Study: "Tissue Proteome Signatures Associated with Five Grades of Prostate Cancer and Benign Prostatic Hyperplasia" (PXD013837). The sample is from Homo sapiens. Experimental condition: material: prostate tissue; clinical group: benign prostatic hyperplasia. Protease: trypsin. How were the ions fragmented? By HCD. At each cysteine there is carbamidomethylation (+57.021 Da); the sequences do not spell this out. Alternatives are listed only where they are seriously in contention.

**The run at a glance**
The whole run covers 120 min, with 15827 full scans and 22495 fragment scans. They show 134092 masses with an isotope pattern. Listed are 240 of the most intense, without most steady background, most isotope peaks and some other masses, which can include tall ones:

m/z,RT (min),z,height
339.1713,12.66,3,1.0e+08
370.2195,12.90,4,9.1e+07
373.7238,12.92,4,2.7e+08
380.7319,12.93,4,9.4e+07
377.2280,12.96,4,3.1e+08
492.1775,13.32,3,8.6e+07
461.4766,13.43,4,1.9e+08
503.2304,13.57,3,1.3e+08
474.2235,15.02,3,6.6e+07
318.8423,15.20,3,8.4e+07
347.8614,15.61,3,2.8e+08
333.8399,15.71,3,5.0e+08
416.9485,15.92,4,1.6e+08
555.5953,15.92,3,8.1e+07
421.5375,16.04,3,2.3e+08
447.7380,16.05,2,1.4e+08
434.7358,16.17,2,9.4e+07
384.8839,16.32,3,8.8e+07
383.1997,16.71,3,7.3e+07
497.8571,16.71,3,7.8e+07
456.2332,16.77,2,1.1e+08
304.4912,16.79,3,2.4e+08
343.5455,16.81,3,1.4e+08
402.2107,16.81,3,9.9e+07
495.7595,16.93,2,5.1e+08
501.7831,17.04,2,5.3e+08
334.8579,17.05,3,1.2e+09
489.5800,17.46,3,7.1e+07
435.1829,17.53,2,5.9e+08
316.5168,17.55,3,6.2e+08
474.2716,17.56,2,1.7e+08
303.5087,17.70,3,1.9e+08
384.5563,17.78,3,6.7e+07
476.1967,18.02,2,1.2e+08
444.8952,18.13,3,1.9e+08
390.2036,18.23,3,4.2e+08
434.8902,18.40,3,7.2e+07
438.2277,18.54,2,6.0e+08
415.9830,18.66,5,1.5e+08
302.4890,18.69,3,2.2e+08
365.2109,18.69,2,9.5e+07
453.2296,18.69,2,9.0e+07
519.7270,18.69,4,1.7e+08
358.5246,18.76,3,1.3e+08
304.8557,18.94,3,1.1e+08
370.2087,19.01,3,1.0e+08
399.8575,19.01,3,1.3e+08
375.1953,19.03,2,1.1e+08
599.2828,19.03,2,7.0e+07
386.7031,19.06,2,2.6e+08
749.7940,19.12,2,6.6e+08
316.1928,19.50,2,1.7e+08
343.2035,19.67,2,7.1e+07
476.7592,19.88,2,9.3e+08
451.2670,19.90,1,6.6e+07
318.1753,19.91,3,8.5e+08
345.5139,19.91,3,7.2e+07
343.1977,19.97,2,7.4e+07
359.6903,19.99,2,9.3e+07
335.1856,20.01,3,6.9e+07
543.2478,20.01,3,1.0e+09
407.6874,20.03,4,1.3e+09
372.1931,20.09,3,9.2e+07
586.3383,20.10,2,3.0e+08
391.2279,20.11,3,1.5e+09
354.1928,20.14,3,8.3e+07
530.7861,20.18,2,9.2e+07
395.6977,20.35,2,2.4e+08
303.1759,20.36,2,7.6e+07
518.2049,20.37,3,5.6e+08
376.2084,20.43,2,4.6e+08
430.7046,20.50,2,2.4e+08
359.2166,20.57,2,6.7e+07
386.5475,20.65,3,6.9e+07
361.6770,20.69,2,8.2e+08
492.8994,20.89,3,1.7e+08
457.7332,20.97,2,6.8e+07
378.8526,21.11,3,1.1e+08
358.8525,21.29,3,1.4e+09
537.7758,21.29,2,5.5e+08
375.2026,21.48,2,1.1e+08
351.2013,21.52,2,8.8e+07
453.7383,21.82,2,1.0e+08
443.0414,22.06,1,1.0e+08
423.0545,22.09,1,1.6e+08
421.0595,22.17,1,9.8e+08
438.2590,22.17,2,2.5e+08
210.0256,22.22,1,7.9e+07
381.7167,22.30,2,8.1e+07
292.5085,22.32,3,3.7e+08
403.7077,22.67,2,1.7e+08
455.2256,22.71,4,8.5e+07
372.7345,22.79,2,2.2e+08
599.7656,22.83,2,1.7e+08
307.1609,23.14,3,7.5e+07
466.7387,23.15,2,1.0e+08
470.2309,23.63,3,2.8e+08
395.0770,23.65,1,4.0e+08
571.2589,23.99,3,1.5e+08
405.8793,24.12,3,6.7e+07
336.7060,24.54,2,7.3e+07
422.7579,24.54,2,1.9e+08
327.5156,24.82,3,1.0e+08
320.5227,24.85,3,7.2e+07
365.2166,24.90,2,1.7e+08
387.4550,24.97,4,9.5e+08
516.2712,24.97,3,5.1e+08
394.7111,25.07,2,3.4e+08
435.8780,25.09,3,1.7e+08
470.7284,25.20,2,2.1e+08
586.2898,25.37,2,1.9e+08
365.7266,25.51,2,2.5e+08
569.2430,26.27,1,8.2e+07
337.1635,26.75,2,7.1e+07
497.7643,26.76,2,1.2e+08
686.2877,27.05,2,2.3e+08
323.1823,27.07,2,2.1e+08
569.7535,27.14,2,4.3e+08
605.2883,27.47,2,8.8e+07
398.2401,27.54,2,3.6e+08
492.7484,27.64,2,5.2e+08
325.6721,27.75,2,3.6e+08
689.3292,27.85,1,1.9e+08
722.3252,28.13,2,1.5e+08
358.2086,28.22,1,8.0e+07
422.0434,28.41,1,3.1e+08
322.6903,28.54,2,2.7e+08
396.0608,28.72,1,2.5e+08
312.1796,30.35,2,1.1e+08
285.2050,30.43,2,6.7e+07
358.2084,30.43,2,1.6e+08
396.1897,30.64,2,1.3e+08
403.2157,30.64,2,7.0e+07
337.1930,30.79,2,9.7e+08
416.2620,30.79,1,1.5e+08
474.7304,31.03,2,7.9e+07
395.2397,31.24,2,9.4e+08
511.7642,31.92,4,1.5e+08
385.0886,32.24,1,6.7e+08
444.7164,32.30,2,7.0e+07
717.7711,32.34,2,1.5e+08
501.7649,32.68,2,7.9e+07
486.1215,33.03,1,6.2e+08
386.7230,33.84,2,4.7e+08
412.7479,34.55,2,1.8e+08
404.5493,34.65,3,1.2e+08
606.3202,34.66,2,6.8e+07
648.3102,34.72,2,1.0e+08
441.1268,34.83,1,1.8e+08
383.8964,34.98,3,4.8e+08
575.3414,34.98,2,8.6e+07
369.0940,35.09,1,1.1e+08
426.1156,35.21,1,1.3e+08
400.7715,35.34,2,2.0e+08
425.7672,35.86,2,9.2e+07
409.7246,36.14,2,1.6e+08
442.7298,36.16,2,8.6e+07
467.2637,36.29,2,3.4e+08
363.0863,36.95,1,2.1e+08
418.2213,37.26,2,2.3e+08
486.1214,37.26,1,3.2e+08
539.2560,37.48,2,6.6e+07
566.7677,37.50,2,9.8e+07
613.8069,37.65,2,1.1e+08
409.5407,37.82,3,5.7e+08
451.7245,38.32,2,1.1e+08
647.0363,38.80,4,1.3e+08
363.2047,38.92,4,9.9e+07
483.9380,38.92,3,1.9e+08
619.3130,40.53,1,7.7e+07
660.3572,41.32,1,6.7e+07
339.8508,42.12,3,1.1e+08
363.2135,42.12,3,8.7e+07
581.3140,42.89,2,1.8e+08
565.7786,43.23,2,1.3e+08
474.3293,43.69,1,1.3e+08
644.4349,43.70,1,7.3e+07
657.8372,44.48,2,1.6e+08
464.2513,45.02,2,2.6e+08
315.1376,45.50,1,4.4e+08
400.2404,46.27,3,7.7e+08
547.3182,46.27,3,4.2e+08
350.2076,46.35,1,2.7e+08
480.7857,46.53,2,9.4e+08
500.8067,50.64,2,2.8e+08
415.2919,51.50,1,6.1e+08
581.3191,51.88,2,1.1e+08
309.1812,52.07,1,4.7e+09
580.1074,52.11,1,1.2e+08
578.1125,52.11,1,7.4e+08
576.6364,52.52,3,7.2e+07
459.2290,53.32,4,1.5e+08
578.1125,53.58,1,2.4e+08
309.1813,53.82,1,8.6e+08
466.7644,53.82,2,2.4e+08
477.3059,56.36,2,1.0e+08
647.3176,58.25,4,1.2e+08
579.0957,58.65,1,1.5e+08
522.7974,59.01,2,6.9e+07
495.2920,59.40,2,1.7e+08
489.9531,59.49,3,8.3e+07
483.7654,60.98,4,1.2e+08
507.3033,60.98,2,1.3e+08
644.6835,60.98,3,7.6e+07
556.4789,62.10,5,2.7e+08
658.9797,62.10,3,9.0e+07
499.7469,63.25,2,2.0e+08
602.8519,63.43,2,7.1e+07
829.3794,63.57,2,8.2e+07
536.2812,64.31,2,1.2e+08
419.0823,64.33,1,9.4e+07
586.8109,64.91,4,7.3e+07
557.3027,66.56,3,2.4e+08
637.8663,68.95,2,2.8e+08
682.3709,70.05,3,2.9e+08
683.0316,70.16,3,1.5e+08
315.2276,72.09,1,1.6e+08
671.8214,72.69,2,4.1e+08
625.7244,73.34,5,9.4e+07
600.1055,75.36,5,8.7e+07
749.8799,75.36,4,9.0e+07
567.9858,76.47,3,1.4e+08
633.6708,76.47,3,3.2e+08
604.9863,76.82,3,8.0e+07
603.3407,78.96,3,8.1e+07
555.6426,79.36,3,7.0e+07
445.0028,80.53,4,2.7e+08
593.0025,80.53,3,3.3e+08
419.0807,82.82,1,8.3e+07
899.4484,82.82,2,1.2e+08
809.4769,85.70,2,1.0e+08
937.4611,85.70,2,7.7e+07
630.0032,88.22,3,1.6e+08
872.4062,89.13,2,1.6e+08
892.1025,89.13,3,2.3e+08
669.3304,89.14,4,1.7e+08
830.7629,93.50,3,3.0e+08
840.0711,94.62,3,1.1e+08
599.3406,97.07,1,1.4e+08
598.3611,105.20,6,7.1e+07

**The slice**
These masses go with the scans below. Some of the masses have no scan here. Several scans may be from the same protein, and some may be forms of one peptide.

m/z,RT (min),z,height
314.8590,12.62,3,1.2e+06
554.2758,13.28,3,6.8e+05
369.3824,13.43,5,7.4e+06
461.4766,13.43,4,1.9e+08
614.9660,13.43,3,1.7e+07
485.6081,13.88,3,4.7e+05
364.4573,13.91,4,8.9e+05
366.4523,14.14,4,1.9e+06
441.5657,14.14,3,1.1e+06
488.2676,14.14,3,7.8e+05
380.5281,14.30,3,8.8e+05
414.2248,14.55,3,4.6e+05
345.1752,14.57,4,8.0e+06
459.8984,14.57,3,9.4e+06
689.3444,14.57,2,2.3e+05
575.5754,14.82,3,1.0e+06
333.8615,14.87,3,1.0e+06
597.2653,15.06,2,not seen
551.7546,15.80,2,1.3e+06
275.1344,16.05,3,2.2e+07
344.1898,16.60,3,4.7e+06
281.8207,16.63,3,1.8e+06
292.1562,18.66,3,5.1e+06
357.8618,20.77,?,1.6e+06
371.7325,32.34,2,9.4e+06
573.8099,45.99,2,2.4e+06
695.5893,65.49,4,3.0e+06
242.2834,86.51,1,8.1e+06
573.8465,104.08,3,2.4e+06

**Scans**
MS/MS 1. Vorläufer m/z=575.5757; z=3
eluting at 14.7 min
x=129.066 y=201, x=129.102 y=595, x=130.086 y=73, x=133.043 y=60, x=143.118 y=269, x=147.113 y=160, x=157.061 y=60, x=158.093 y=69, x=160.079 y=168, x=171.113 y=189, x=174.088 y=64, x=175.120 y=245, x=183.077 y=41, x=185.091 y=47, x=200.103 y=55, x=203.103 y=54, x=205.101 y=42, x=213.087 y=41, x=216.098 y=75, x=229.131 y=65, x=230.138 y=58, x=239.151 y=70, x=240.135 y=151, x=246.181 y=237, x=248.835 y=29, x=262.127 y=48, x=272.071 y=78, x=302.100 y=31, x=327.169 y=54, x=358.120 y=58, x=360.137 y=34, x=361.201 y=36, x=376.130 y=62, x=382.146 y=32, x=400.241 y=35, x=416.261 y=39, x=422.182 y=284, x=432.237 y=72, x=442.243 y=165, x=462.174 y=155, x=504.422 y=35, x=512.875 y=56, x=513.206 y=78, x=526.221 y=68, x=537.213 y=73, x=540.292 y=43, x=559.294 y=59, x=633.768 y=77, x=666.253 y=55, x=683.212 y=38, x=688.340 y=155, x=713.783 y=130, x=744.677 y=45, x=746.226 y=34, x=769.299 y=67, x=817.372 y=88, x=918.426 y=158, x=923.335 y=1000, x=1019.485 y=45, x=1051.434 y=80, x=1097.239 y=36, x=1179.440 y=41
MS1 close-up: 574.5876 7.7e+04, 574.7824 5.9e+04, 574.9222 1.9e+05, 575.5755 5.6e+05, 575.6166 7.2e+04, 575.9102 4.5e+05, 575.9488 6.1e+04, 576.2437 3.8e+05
Ranking:
#1 VAQCSQKPCEDSCR (very strong, 99%)
Source protein: von Willebrand factor (VWF, P04275)
Assignments:
- y1, 175.120
- y3, 422.182
- y4, 537.213
- y5, 666.253
- y7, 923.335
- y7²⁺, 462.174
- y8, 1051.434
- y8²⁺, 526.221
- y10²⁺, 633.768
- y11²⁺, 713.783
- b2, 171.113
- y1-NH3, 158.093
- y12-NH3²⁺, 769.299
- a2, 143.118
- internal AQ, 200.103
- internal SQ, 216.098
- internal QCS-H2O, 358.120
- internal AQC, 360.137
- internal QCS, 376.130
- imm(C(cam)), 133.043

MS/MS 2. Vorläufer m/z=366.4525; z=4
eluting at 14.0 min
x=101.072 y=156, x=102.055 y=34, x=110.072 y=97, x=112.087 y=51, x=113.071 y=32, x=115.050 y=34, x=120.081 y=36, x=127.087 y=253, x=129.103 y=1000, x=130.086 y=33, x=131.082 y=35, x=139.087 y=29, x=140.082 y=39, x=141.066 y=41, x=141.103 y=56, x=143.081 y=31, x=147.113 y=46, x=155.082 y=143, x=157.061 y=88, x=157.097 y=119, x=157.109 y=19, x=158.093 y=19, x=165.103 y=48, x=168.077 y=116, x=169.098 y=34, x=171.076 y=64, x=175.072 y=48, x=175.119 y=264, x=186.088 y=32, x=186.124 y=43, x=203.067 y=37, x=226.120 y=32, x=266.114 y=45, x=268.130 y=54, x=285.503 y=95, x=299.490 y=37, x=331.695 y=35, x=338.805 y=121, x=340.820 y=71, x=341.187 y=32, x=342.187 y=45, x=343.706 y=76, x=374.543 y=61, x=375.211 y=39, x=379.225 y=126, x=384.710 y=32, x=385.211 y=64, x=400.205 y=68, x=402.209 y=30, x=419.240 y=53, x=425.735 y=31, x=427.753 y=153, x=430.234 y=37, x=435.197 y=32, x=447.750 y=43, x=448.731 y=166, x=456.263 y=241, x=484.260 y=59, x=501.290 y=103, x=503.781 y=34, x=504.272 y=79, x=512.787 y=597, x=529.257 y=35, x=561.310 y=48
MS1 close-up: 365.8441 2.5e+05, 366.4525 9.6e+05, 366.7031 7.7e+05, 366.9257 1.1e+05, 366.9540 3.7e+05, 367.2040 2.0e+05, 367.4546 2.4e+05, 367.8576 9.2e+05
Ranking:
#1 GVQGPP(+15.99)GPAGKP(+15.99)GRR (strong, 90%)
Source protein: Collagen alpha-1(V) chain (COL5A1, P20908)
Assignments:
- y1, 175.119
- y3³⁺, 130.086
- y4, 501.290
- y6²⁺, 343.706
- y7²⁺, 379.225
- y8²⁺, 427.753
- y8³⁺, 285.503
- y9²⁺, 456.263
- y10²⁺, 512.787
- y11²⁺, 561.310
- y11³⁺, 374.543
- b2, 157.097
- b14³⁺, 430.234
- y1-H2O, 157.109
- y1-NH3, 158.093
- y4-NH3, 484.260
- y8-NH3²⁺, 419.240
- y9-NH3²⁺, 447.750
- y10-NH3²⁺, 504.272
- b2-H2O, 139.087
- b3-NH3, 268.130
- a2, 129.103
- internal GP-CO, 127.087
- internal PA-CO, 141.103
- internal P(+15.99)G-CO, 143.081
- internal GP, 155.082
- internal PA, 169.098
- internal P(+15.99)G, 171.076
- internal QG, 186.088
- internal GK, 186.124
- internal GPA, 226.120
- imm(Q), 101.072
- imm(R-NH3), 112.087

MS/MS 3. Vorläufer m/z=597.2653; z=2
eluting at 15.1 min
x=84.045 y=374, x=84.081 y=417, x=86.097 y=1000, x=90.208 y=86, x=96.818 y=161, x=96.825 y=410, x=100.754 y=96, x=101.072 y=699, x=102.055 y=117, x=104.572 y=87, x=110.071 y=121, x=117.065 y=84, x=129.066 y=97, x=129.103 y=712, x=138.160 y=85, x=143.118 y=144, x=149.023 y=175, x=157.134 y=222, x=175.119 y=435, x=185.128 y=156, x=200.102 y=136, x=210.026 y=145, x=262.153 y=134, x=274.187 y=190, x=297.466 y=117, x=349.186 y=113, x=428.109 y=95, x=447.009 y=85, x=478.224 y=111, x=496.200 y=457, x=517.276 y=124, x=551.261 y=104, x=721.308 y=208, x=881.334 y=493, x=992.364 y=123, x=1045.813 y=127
Ranking:
#1 LAQCQDQ(+0.98)SSR (strong, 95%)
Source protein: Olfactomedin-like protein 3 (OLFML3, Q9NRN5)
Assignments:
- y1, 175.119
- y2, 262.153
- y3, 349.186
- y4, 478.224
- y6, 721.308
- y7, 881.334
- b2, 185.128
- y8-NH3, 992.364
- y8-H2O²⁺, 496.200
- a2, 157.134
- internal AQ, 200.102
- imm(Q-NH3), 84.045
- imm(L/I), 86.097
- imm(Q), 101.072

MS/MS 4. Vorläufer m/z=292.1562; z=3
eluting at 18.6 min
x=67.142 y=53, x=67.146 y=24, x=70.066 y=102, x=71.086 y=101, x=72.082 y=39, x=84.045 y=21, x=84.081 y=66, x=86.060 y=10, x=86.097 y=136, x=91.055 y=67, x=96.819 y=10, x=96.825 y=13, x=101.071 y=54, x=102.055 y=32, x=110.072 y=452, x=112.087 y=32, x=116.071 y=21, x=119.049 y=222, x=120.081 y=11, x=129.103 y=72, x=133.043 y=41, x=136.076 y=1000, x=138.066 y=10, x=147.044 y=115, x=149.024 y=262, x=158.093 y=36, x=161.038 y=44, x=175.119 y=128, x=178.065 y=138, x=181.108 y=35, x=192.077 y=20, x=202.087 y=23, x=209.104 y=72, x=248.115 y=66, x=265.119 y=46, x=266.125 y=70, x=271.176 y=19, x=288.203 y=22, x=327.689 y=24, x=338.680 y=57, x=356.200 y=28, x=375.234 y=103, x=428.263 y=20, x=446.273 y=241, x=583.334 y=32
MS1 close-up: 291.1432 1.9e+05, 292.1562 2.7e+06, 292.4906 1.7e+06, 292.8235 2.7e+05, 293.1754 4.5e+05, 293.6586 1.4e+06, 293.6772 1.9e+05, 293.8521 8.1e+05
Ranking:
#1 YGAHASLR (very strong, 99%)
Source protein: Olfactomedin-like protein 3 (OLFML3, Q9NRN5)
Assignments:
- y1, 175.119
- y2, 288.203
- y3, 375.234
- y4, 446.273
- y5, 583.334
- y6²⁺, 327.689
- y7²⁺, 356.200
- y1-NH3, 158.093
- y2-NH3, 271.176
- y4-H2O, 428.263
- internal AH-CO, 181.108
- internal AH, 209.104
- internal GAH, 266.125
- imm(L/I), 86.097
- imm(H), 110.072
- imm(R-NH3), 112.087
- imm(Y), 136.076

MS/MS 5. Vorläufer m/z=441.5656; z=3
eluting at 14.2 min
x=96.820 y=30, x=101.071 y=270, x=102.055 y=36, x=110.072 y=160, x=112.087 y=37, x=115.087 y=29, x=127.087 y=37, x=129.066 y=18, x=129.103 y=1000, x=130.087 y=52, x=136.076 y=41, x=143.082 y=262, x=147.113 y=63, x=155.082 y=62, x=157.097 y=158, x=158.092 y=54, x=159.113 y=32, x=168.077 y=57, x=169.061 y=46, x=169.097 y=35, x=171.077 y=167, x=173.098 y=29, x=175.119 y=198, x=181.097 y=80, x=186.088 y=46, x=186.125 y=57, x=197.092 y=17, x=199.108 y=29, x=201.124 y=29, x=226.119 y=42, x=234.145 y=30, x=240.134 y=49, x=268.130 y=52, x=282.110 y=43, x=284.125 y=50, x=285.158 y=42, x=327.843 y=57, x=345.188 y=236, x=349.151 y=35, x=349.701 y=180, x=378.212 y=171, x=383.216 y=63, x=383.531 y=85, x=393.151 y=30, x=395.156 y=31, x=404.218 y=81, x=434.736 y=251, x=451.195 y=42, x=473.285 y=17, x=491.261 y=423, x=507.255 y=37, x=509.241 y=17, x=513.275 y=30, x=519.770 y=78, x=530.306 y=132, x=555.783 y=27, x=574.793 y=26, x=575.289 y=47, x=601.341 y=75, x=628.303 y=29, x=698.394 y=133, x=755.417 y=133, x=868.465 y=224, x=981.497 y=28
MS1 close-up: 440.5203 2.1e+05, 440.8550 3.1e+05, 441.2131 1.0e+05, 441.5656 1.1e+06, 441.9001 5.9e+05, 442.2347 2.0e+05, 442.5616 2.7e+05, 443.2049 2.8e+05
Ranking:
#1 AEPQAQPQLQGR (strong, 90%)
Source protein: Protein bassoon (BSN, Q9UPA5)
Assignments:
- y1, 175.119
- y4, 473.285
- y5, 601.341
- y6, 698.394
- y6²⁺, 349.701
- y9²⁺, 513.275
- y1-NH3, 158.092
- imm(Q), 101.071
- imm(E), 102.055
- imm(R-NH3), 112.087

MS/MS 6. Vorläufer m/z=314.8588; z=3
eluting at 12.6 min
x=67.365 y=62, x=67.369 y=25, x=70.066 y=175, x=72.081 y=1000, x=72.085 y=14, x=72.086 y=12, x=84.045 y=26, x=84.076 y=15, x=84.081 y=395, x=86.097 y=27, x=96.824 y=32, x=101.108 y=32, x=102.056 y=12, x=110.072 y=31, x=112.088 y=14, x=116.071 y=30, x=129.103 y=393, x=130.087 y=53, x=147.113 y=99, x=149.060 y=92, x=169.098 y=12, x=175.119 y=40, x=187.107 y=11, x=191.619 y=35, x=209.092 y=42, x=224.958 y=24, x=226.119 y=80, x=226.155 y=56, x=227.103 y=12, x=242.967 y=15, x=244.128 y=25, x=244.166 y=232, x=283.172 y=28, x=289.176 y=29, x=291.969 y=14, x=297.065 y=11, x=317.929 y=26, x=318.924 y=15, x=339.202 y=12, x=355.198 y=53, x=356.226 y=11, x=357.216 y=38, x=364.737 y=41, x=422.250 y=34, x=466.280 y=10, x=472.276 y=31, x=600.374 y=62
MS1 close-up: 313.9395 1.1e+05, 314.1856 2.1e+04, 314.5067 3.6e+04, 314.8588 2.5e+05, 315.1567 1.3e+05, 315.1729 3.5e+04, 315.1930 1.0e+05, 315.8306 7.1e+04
Ranking:
#1 VDKKVEPK (very strong, 99%)
Source protein: Immunoglobulin gamma-1 heavy chain (P0DOX5) (or a close relative)
Assignments:
- y1, 147.113
- y2, 244.166
- y3²⁺, 187.107
- y4, 472.276
- y5, 600.374
- y6²⁺, 364.737
- y7²⁺, 422.250
- y1-H2O, 129.103
- y1-NH3, 130.087
- y2-H2O, 226.155
- y3-H2O, 355.198
- y6-NH3²⁺, 356.226
- internal EP-H2O, 209.092
- internal EP, 227.103
- internal DK, 244.128
- internal KVE-H2O, 339.202
- internal KVE, 357.216
- imm(P), 70.066
- imm(V), 72.081
- imm(E-H2O), 84.045
- imm(K-NH3), 84.081
- imm(K), 101.108
- imm(E), 102.056

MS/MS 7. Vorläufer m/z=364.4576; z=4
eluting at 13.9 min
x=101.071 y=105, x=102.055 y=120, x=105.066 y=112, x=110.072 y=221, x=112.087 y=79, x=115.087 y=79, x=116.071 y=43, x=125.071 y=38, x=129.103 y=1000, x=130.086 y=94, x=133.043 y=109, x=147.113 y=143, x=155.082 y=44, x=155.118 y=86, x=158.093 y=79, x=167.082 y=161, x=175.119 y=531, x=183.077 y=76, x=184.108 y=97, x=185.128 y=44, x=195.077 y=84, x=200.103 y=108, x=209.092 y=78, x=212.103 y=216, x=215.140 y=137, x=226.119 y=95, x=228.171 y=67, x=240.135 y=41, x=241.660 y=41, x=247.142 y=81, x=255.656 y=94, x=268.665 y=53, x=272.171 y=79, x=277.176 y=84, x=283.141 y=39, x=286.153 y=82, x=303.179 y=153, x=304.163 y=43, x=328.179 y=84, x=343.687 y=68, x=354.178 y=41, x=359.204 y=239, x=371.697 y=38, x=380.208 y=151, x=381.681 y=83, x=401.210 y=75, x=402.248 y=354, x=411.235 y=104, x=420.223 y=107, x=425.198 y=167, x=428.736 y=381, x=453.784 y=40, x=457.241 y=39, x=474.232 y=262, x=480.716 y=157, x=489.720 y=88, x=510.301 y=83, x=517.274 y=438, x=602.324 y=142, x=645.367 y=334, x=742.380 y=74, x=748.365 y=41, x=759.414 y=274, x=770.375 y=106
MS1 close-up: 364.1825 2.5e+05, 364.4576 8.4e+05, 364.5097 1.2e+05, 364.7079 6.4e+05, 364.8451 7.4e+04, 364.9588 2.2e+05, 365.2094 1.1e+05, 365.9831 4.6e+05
Ranking:
#1 VKAQTAPNKDVQR (very strong, 99%)
Source protein: Alanine--tRNA ligase, cytoplasmic (AARS1, P49588)
Assignments:
- y1, 175.119
- y2, 303.179
- y3, 402.248
- y4, 517.274
- y5, 645.367
- y6, 759.414
- y6²⁺, 380.208
- y7²⁺, 428.736
- b2, 228.171
- y1-NH3, 158.093
- y2-NH3, 286.153
- y6-NH3, 742.380
- y6-NH3²⁺, 371.697
- y7-NH3²⁺, 420.223
- b5-H2O, 510.301
- b5-H2O²⁺, 255.656
- internal APN, 283.141
- internal APNK, 411.235
- internal NKDV, 457.241
- imm(Q), 101.071
- imm(R-NH3), 112.087

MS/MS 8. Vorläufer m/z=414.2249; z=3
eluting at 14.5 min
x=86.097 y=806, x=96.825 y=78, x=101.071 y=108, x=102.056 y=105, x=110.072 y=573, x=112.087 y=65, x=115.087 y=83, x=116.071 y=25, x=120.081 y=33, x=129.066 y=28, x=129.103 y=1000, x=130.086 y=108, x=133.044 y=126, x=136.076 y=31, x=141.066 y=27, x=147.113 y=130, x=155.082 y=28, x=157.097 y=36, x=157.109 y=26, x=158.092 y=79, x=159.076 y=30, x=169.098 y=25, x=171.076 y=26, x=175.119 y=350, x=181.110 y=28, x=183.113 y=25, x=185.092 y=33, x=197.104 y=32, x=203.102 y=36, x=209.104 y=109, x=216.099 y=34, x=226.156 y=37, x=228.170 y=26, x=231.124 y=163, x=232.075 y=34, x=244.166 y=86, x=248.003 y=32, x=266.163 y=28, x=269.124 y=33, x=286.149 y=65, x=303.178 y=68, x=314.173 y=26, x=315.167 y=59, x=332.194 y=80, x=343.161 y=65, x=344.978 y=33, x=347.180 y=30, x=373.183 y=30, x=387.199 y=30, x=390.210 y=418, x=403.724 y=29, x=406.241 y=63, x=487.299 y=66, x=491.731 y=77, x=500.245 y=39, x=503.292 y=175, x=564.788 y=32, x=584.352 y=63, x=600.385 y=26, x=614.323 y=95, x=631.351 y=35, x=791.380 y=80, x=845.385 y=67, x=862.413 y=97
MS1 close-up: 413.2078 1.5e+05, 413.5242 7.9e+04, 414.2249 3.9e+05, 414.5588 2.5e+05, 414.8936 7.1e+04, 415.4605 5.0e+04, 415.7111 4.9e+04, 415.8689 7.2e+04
Ranking:
#1 IKHACQLSQR (very strong, 98%)
Source protein: Pyridoxal-dependent decarboxylase domain-containing protein 1 (PDXDC1, Q6P996)
Assignments:
- y1, 175.119
- y2, 303.178
- y3, 390.210
- y4, 503.292
- y5, 631.351
- y6, 791.380
- y7, 862.413
- y8²⁺, 500.245
- y1-H2O, 157.109
- y1-NH3, 158.092
- y2-NH3, 286.149
- y3-NH3, 373.183
- y5-NH3, 614.323
- y7-NH3, 845.385
- y8-NH3²⁺, 491.731
- internal HA-CO, 181.110
- internal HA, 209.104
- internal SQ, 216.099
- internal AC, 232.075
- internal KH, 266.163
- imm(L/I), 86.097
- imm(Q), 101.071
- imm(H), 110.072
- imm(R-NH3), 112.087
- imm(C(cam)), 133.044

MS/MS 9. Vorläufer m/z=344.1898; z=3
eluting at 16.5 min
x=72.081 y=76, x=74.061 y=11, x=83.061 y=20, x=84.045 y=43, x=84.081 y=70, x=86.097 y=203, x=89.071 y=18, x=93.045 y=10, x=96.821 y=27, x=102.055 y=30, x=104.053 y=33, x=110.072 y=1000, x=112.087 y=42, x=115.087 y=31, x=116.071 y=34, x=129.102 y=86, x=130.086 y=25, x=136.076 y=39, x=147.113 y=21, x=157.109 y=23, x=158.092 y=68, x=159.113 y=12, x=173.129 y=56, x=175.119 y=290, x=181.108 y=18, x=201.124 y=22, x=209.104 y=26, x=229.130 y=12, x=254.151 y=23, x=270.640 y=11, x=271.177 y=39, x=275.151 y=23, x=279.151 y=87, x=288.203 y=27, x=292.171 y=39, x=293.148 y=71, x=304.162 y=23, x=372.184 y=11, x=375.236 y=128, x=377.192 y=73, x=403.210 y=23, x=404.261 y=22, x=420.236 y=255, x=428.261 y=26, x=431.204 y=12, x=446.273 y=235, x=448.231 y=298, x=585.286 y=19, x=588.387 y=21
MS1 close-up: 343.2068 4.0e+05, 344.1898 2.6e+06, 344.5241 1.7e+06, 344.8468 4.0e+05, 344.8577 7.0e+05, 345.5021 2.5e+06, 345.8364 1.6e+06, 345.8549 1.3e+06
Relative to scan 4, the neutral mass is about 156.10 Da heavier. Shared peaks include scan 4's y1, y2, y3 and y4.
Ranking:
#1 RYGAHASLR (very strong, 99%)
Source protein: Olfactomedin-like protein 3 (OLFML3, Q9NRN5)
Assignments:
- y1, 175.119
- y2, 288.203
- y3, 375.236
- y4, 446.273
- y5²⁺, 292.171
- b3, 377.192
- b4, 448.231
- b5, 585.286
- b5²⁺, 293.148
- b7²⁺, 372.184
- y1-H2O, 157.109
- y1-NH3, 158.092
- y2-NH3, 271.177
- y4-H2O, 428.261
- b4-NH3, 431.204
- a4, 420.236
- internal SL-CO, 173.129
- internal AH-CO, 181.108
- internal SL, 201.124
- internal AH, 209.104
- imm(L/I), 86.097
- imm(H), 110.072
- imm(R-NH3), 112.087
- imm(Y), 136.076

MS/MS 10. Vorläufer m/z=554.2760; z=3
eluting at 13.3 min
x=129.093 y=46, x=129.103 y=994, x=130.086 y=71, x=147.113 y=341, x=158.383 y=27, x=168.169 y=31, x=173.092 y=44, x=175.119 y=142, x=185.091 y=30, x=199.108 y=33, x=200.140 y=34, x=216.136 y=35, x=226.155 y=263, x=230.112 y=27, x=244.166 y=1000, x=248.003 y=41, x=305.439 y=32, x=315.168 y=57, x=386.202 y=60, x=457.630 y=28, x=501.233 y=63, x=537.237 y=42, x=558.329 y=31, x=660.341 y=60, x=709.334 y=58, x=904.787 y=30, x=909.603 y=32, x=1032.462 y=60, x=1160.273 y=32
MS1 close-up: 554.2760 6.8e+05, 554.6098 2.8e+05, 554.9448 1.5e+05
Ranking:
#1 KSNSTAAQEDAKADPK (strong, 90%)
Source protein: Zinc finger protein 185 (ZNF185, O15231)
Assignments:
- y1, 147.113
- y2, 244.166
- y5, 558.329
- b2, 216.136
- b7, 660.341
- b10, 1032.462
- b14²⁺, 709.334
- y1-H2O, 129.103
- y1-NH3, 130.086
- y2-H2O, 226.155
- b2-NH3, 199.108
- b5-NH3, 501.233
- internal TA, 173.092
- internal AK, 200.140
- internal DAK, 315.168
- internal DAKA, 386.202

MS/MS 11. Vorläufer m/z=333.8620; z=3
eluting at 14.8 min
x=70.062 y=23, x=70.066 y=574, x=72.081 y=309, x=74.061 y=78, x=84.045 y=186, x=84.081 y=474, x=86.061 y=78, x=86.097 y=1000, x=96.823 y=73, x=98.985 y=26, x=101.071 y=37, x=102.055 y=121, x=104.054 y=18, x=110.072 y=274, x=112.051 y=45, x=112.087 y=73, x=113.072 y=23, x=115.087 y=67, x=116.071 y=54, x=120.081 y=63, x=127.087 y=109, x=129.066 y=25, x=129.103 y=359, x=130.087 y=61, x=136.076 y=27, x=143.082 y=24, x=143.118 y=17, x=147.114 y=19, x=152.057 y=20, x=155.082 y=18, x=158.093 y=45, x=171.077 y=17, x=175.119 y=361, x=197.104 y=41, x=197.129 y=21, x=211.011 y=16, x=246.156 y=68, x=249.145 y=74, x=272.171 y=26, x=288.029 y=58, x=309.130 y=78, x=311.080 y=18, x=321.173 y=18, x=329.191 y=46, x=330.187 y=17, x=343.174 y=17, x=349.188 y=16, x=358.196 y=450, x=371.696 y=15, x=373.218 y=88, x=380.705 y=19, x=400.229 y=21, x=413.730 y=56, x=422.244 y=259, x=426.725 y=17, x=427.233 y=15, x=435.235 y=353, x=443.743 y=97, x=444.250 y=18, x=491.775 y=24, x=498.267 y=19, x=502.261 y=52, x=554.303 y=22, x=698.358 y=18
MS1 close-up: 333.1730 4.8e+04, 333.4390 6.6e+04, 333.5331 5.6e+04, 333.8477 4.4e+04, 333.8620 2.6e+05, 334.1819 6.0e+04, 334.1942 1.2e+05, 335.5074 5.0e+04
Ranking: unidentified

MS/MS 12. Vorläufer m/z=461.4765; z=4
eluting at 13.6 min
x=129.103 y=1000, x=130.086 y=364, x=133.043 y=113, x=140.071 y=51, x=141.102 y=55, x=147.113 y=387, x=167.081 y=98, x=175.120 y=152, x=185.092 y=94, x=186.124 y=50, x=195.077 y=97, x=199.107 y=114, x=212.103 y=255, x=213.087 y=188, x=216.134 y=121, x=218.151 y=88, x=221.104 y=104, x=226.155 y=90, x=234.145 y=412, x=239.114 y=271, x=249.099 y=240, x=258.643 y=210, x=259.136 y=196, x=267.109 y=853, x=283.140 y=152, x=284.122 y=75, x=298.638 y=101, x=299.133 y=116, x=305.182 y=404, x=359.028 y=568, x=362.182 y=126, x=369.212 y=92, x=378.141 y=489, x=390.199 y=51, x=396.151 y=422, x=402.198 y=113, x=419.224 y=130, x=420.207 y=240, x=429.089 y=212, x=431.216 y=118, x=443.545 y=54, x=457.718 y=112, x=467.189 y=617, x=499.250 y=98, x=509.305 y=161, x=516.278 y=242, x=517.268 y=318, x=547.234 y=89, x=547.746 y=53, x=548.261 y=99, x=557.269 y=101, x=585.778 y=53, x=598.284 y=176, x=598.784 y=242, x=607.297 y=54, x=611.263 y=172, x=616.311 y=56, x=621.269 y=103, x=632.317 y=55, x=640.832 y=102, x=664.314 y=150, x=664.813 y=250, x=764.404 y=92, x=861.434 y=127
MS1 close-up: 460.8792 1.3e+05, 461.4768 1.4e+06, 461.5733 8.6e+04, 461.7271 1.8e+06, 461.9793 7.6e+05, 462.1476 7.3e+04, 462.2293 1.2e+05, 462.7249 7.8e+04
Ranking:
#1 HEEAPGHRPTTNPNASK (very strong, 99%)
Source protein: Cysteine and glycine-rich protein 1 (CSRP1, P21291)
Assignments:
- y1, 147.113
- y2, 234.145
- y3, 305.182
- y4, 419.224
- y5, 516.278
- y5²⁺, 258.643
- b2, 267.109
- b3, 396.151
- b4, 467.189
- b6, 621.269
- b8²⁺, 457.718
- b11²⁺, 607.297
- b12²⁺, 664.314
- y1-H2O, 129.103
- y1-NH3, 130.086
- y2-H2O, 216.134
- y4-NH3, 402.198
- y5-NH3, 499.250
- b2-H2O, 249.099
- b3-H2O, 378.141
- b11-H2O²⁺, 598.284
- a2, 239.114
- internal PT, 199.107
- internal NP, 212.103
- internal PNA, 283.140
- b11-H2O²⁺ 13C, 598.784

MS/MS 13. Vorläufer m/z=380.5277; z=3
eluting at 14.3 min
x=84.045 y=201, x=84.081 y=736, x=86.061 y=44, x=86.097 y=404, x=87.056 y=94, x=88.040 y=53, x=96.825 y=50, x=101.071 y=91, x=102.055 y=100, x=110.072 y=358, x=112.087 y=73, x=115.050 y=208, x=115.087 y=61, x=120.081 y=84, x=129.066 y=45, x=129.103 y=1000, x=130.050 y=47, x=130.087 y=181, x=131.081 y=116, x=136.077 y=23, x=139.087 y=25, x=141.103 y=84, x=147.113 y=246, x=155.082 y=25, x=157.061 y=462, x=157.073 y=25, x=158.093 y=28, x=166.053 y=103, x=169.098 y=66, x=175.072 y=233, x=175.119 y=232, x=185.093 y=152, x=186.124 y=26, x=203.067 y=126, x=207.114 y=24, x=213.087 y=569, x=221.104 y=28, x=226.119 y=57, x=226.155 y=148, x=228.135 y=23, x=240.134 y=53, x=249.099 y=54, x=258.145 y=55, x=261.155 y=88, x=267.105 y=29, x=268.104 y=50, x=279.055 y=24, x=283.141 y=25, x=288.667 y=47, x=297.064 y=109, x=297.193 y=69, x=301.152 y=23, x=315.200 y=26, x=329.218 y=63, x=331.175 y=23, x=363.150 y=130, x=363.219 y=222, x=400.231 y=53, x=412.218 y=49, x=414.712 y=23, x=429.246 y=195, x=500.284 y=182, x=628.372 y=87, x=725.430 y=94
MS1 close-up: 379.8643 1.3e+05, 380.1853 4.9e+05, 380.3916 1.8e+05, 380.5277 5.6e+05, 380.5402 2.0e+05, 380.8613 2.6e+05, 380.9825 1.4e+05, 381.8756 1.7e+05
Ranking:
#1 SDPDPKAPANK (very strong, 99%)
Source protein: Medium-chain specific acyl-CoA dehydrogenase, mitochondrial (ACADM, P11310)
Assignments:
- y1, 147.113
- y2, 261.155
- y2²⁺, 131.081
- y4, 429.246
- y5, 500.284
- y6, 628.372
- y7, 725.430
- y7²⁺, 363.219
- b2, 203.067
- y1-H2O, 129.103
- y1-NH3, 130.087
- y4-NH3, 412.218
- a2, 175.072
- internal APA, 240.134
- internal PAN, 283.141
- internal PKA, 297.193
- imm(K-NH3), 84.081
- imm(N), 87.056
- imm(D), 88.040

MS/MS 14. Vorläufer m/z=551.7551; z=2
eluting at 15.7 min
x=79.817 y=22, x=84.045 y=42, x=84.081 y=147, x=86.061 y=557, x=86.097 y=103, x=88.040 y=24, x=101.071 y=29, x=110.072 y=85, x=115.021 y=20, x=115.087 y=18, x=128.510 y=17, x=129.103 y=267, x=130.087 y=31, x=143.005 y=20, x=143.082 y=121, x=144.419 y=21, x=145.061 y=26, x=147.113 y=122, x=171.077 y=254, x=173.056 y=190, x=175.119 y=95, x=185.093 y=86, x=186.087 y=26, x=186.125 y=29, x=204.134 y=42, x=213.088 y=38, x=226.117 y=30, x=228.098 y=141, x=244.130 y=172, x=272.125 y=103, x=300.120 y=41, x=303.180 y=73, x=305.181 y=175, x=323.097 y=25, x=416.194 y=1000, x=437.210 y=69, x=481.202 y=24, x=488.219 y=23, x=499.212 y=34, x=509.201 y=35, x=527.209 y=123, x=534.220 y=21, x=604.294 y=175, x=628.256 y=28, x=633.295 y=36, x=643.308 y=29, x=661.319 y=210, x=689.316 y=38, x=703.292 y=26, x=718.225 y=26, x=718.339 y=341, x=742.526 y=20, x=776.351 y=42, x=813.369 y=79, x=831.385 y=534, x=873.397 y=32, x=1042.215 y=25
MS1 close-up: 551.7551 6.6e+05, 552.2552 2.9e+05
Ranking:
#1 DGVP(+15.99)GGP(+15.99)GETGK (moderate, 75%)
Source protein: Collagen alpha-3(VI) chain (COL6A3, P12111), if the peptide is right
Assignments:
- y1, 147.113
- y2, 204.134
- y3, 305.181
- y6, 604.294
- y7, 661.319
- y8, 718.339
- y9, 831.385
- y9²⁺, 416.194
- b2, 173.056
- b3, 272.125
- b6, 499.212
- y1-H2O, 129.103
- y1-NH3, 130.087
- y2-H2O, 186.125
- y7-H2O, 643.308
- y9-H2O, 813.369
- b6-H2O, 481.202
- a1, 88.040
- a2, 145.061
- a3, 244.130
- internal P(+15.99)G-CO, 143.082
- internal P(+15.99)G, 171.077
- internal P(+15.99)GG, 228.098
- internal P(+15.99)GE, 300.120
- internal P(+15.99)GGP(+15.99)GE, 527.209
- imm(E-H2O), 84.045
- imm(K-NH3), 84.081

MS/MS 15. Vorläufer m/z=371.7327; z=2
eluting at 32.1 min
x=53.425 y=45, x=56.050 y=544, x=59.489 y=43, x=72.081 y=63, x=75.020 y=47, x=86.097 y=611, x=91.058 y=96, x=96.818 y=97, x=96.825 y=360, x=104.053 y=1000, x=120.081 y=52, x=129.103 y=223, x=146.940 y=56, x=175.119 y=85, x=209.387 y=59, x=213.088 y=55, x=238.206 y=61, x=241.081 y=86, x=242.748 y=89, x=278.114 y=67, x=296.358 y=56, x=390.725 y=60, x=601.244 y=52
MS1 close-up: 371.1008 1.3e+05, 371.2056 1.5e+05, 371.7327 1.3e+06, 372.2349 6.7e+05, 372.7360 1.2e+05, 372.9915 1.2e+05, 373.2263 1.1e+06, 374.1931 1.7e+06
Ranking: no reliable match

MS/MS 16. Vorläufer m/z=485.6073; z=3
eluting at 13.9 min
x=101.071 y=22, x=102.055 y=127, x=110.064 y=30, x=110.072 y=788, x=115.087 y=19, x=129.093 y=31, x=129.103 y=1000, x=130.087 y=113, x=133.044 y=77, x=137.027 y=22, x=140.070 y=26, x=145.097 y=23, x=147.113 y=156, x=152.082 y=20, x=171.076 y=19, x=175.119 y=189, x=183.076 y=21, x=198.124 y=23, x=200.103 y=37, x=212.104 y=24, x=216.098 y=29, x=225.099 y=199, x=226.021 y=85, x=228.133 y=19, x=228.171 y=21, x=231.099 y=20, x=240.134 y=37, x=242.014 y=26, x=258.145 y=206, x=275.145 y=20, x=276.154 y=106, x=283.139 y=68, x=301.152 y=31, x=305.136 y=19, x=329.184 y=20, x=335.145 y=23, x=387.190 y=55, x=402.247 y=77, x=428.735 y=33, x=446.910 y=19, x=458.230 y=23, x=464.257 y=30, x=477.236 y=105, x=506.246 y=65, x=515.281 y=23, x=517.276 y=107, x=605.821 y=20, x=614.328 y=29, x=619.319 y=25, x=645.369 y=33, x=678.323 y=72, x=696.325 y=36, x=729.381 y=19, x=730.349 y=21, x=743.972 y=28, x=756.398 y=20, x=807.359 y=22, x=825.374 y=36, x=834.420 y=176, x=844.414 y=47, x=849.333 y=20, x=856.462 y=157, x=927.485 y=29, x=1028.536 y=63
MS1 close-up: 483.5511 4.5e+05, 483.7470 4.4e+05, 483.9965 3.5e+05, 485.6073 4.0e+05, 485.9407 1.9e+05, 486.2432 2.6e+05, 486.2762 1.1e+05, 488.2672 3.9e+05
The same neutral mass as scan 7, at another charge and at about the same time. Recurring here: that scan's b2, y1, y3, y4, y5 and y7²⁺.
Ranking:
#1 VKAQTAPNKDVQR (very strong, 99%)
Source protein: Alanine--tRNA ligase, cytoplasmic (AARS1, P49588)
Assignments:
- y1, 175.119
- y3, 402.247
- y4, 517.276
- y5, 645.369
- y7, 856.462
- y7²⁺, 428.735
- y8, 927.485
- y8²⁺, 464.257
- y9, 1028.536
- y11²⁺, 614.328
- b2, 228.171
- y11-NH3²⁺, 605.821
- imm(Q), 101.071

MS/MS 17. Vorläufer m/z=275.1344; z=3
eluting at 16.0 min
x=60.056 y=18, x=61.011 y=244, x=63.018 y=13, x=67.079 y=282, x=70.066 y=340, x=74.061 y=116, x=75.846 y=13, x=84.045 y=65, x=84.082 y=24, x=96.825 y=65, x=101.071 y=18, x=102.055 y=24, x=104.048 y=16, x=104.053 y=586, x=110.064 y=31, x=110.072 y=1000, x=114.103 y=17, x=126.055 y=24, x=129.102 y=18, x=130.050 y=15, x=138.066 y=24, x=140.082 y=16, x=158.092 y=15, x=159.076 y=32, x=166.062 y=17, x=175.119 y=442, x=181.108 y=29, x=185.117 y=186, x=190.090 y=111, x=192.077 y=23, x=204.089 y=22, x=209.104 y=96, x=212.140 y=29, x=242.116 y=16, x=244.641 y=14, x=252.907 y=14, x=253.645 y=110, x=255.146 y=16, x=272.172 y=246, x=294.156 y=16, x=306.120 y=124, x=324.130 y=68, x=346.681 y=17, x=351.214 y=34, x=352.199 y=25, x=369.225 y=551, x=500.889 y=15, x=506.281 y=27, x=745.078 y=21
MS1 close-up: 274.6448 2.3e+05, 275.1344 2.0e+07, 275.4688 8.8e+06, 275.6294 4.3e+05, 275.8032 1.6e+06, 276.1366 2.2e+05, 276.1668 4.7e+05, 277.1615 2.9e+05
Ranking:
#1 MDAHPPR (very strong, 99%)
Source protein: Gelsolin (GSN, P06396)
Assignments:
- y1, 175.119
- y2, 272.172
- y3, 369.225
- y3²⁺, 185.117
- y4, 506.281
- y4²⁺, 253.645
- y6²⁺, 346.681
- y1-NH3, 158.092
- y2-NH3, 255.146
- y3-H2O, 351.214
- y3-NH3, 352.199
- internal AH-CO, 181.108
- internal AH, 209.104
- internal DAH, 324.130
- imm(P), 70.066
- imm(M), 104.053
- imm(H), 110.072

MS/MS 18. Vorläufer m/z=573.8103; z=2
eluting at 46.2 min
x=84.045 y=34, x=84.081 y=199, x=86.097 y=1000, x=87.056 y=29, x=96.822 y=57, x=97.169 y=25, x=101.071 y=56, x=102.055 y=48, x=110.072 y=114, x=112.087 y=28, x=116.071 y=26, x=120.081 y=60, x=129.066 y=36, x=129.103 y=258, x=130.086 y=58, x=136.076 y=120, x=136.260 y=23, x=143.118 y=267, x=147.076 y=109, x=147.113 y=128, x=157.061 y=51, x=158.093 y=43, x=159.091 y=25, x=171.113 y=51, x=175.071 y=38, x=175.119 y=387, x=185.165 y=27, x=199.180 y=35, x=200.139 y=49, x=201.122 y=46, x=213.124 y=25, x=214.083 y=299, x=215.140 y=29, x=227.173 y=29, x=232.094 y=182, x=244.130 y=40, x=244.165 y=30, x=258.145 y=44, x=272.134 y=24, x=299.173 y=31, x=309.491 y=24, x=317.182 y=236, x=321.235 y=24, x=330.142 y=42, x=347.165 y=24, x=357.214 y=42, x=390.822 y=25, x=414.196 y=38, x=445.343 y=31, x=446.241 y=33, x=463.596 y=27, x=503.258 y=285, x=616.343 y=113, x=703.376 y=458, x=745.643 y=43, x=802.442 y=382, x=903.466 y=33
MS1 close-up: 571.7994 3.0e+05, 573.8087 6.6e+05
Ranking:
#1 SSGIVSLGVGDR (very strong, 99%)
Source protein: Collagen alpha-3(VI) chain (COL6A3, P12111)
Assignments:
- y1, 175.119
- y3, 347.165
- y4, 446.241
- y5, 503.258
- y6, 616.343
- y7, 703.376
- y8, 802.442
- b2, 175.071
- b3, 232.094
- y1-NH3, 158.093
- y2-H2O, 272.134
- y3-NH3, 330.142
- b2-H2O, 157.061
- b3-H2O, 214.083
- a2, 147.076
- internal GI-CO, 143.118
- internal GI, 171.113
- internal SL, 201.122
- internal SGI, 258.145
- internal SGIV, 357.214
- imm(L/I), 86.097
- imm(R-NH3), 112.087

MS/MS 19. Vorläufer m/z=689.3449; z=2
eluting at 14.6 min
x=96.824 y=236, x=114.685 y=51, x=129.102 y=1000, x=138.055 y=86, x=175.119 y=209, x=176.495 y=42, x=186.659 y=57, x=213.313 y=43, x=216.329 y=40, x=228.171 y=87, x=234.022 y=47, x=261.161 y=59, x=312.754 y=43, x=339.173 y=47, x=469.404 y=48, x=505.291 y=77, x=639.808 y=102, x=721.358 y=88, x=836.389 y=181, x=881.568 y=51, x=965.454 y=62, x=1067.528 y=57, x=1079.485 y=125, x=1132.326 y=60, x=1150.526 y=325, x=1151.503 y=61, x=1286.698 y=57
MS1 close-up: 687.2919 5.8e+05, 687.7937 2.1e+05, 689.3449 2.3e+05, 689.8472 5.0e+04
Ranking:
#1 VKADQDSEAMKR (very strong, 99%)
Source protein: Talin-1 (TLN1, Q9Y490)
Assignments:
- y1, 175.119
- y4, 505.291
- y6, 721.358
- y7, 836.389
- y9, 1079.485
- y10, 1150.526
- y11²⁺, 639.808
- b2, 228.171

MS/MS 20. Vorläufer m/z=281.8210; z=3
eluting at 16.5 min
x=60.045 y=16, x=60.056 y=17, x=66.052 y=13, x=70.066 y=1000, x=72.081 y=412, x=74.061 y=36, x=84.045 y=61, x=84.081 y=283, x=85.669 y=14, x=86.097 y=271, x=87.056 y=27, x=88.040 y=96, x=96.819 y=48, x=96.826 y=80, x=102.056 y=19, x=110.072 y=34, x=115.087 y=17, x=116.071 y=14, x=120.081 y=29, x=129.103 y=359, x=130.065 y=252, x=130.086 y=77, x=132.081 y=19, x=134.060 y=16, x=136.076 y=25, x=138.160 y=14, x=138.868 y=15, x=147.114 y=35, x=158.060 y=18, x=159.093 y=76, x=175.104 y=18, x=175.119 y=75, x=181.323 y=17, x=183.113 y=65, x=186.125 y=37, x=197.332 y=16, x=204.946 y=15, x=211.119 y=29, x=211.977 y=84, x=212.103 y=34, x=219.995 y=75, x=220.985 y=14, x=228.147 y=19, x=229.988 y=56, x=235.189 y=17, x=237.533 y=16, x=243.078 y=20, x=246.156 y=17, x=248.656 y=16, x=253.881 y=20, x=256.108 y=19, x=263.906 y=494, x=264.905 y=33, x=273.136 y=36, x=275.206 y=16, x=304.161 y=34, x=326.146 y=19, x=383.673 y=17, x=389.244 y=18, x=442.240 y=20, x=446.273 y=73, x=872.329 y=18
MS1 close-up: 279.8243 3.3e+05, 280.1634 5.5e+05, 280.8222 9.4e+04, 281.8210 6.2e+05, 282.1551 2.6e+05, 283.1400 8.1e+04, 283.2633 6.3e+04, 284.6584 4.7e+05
Ranking:
#1 PNWGGGKK (strong, 90%)
Source protein: Cysteine and glycine-rich protein 1 (CSRP1, P21291)
Assignments:
- y1, 147.114
- y1²⁺, 74.061
- y2, 275.206
- y4, 389.244
- y5, 446.273
- b2, 212.103
- y1-H2O, 129.103
- y1-NH3, 130.086
- imm(P), 70.066
- imm(K-NH3), 84.081
- imm(N), 87.056
- imm(W), 159.093

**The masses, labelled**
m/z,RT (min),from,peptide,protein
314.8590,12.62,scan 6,VDKKVEPK,Immunoglobulin gamma-1 heavy chain (P0DOX5) (or a close relative)
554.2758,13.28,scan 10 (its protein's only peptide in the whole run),KSNSTAAQEDAKADPK,ZNF185 (rests on one peptide)
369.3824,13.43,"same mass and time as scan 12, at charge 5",HEEAPGHRPTTNPNASK,CSRP1
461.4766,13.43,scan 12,HEEAPGHRPTTNPNASK,CSRP1
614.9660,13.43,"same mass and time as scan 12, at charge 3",HEEAPGHRPTTNPNASK,CSRP1
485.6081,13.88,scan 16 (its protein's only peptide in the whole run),VKAQTAPNKDVQR,AARS1 (rests on one peptide)
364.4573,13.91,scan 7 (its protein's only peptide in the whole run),VKAQTAPNKDVQR,AARS1 (rests on one peptide)
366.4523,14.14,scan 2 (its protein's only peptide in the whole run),GVQGPP(+15.99)GPAGKP(+15.99)GRR,COL5A1 (rests on one peptide)
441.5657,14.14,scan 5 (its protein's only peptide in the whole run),AEPQAQPQLQGR,BSN (rests on one peptide)
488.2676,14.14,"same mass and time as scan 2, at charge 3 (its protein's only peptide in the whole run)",GVQGPP(+15.99)GPAGKP(+15.99)GRR,COL5A1 (rests on one peptide)
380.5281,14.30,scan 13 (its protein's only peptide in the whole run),SDPDPKAPANK,ACADM (rests on one peptide)
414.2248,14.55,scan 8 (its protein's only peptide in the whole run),IKHACQLSQR,PDXDC1 (rests on one peptide)
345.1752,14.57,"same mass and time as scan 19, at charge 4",VKADQDSEAMKR,TLN1
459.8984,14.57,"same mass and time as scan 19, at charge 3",VKADQDSEAMKR,TLN1
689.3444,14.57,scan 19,VKADQDSEAMKR,TLN1
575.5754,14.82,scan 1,VAQCSQKPCEDSCR,VWF
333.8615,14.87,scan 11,unknown,-
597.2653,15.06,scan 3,LAQCQDQ(+0.98)SSR,OLFML3
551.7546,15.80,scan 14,DGVP(+15.99)GGP(+15.99)GETGK (uncertain),"COL6A3, if the peptide is right"
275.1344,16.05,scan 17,MDAHPPR,GSN
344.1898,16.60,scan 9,RYGAHASLR,OLFML3
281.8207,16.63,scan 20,PNWGGGKK,CSRP1
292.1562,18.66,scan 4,YGAHASLR,OLFML3
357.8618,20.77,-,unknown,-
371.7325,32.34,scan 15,unknown,-
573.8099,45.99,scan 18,SSGIVSLGVGDR,COL6A3
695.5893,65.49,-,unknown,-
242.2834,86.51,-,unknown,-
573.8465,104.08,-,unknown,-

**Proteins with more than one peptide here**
- Scans 3, 4 and 9: 3 peptides of Olfactomedin-like protein 3 (OLFML3, Q9NRN5). These scans cover residues 41-50 and 368-376 of its 406 residues.
- Scans 12 and 20: 2 peptides of Cysteine and glycine-rich protein 1 (CSRP1, P21291). These scans cover residues 2-9 and 92-108 of its 193 residues.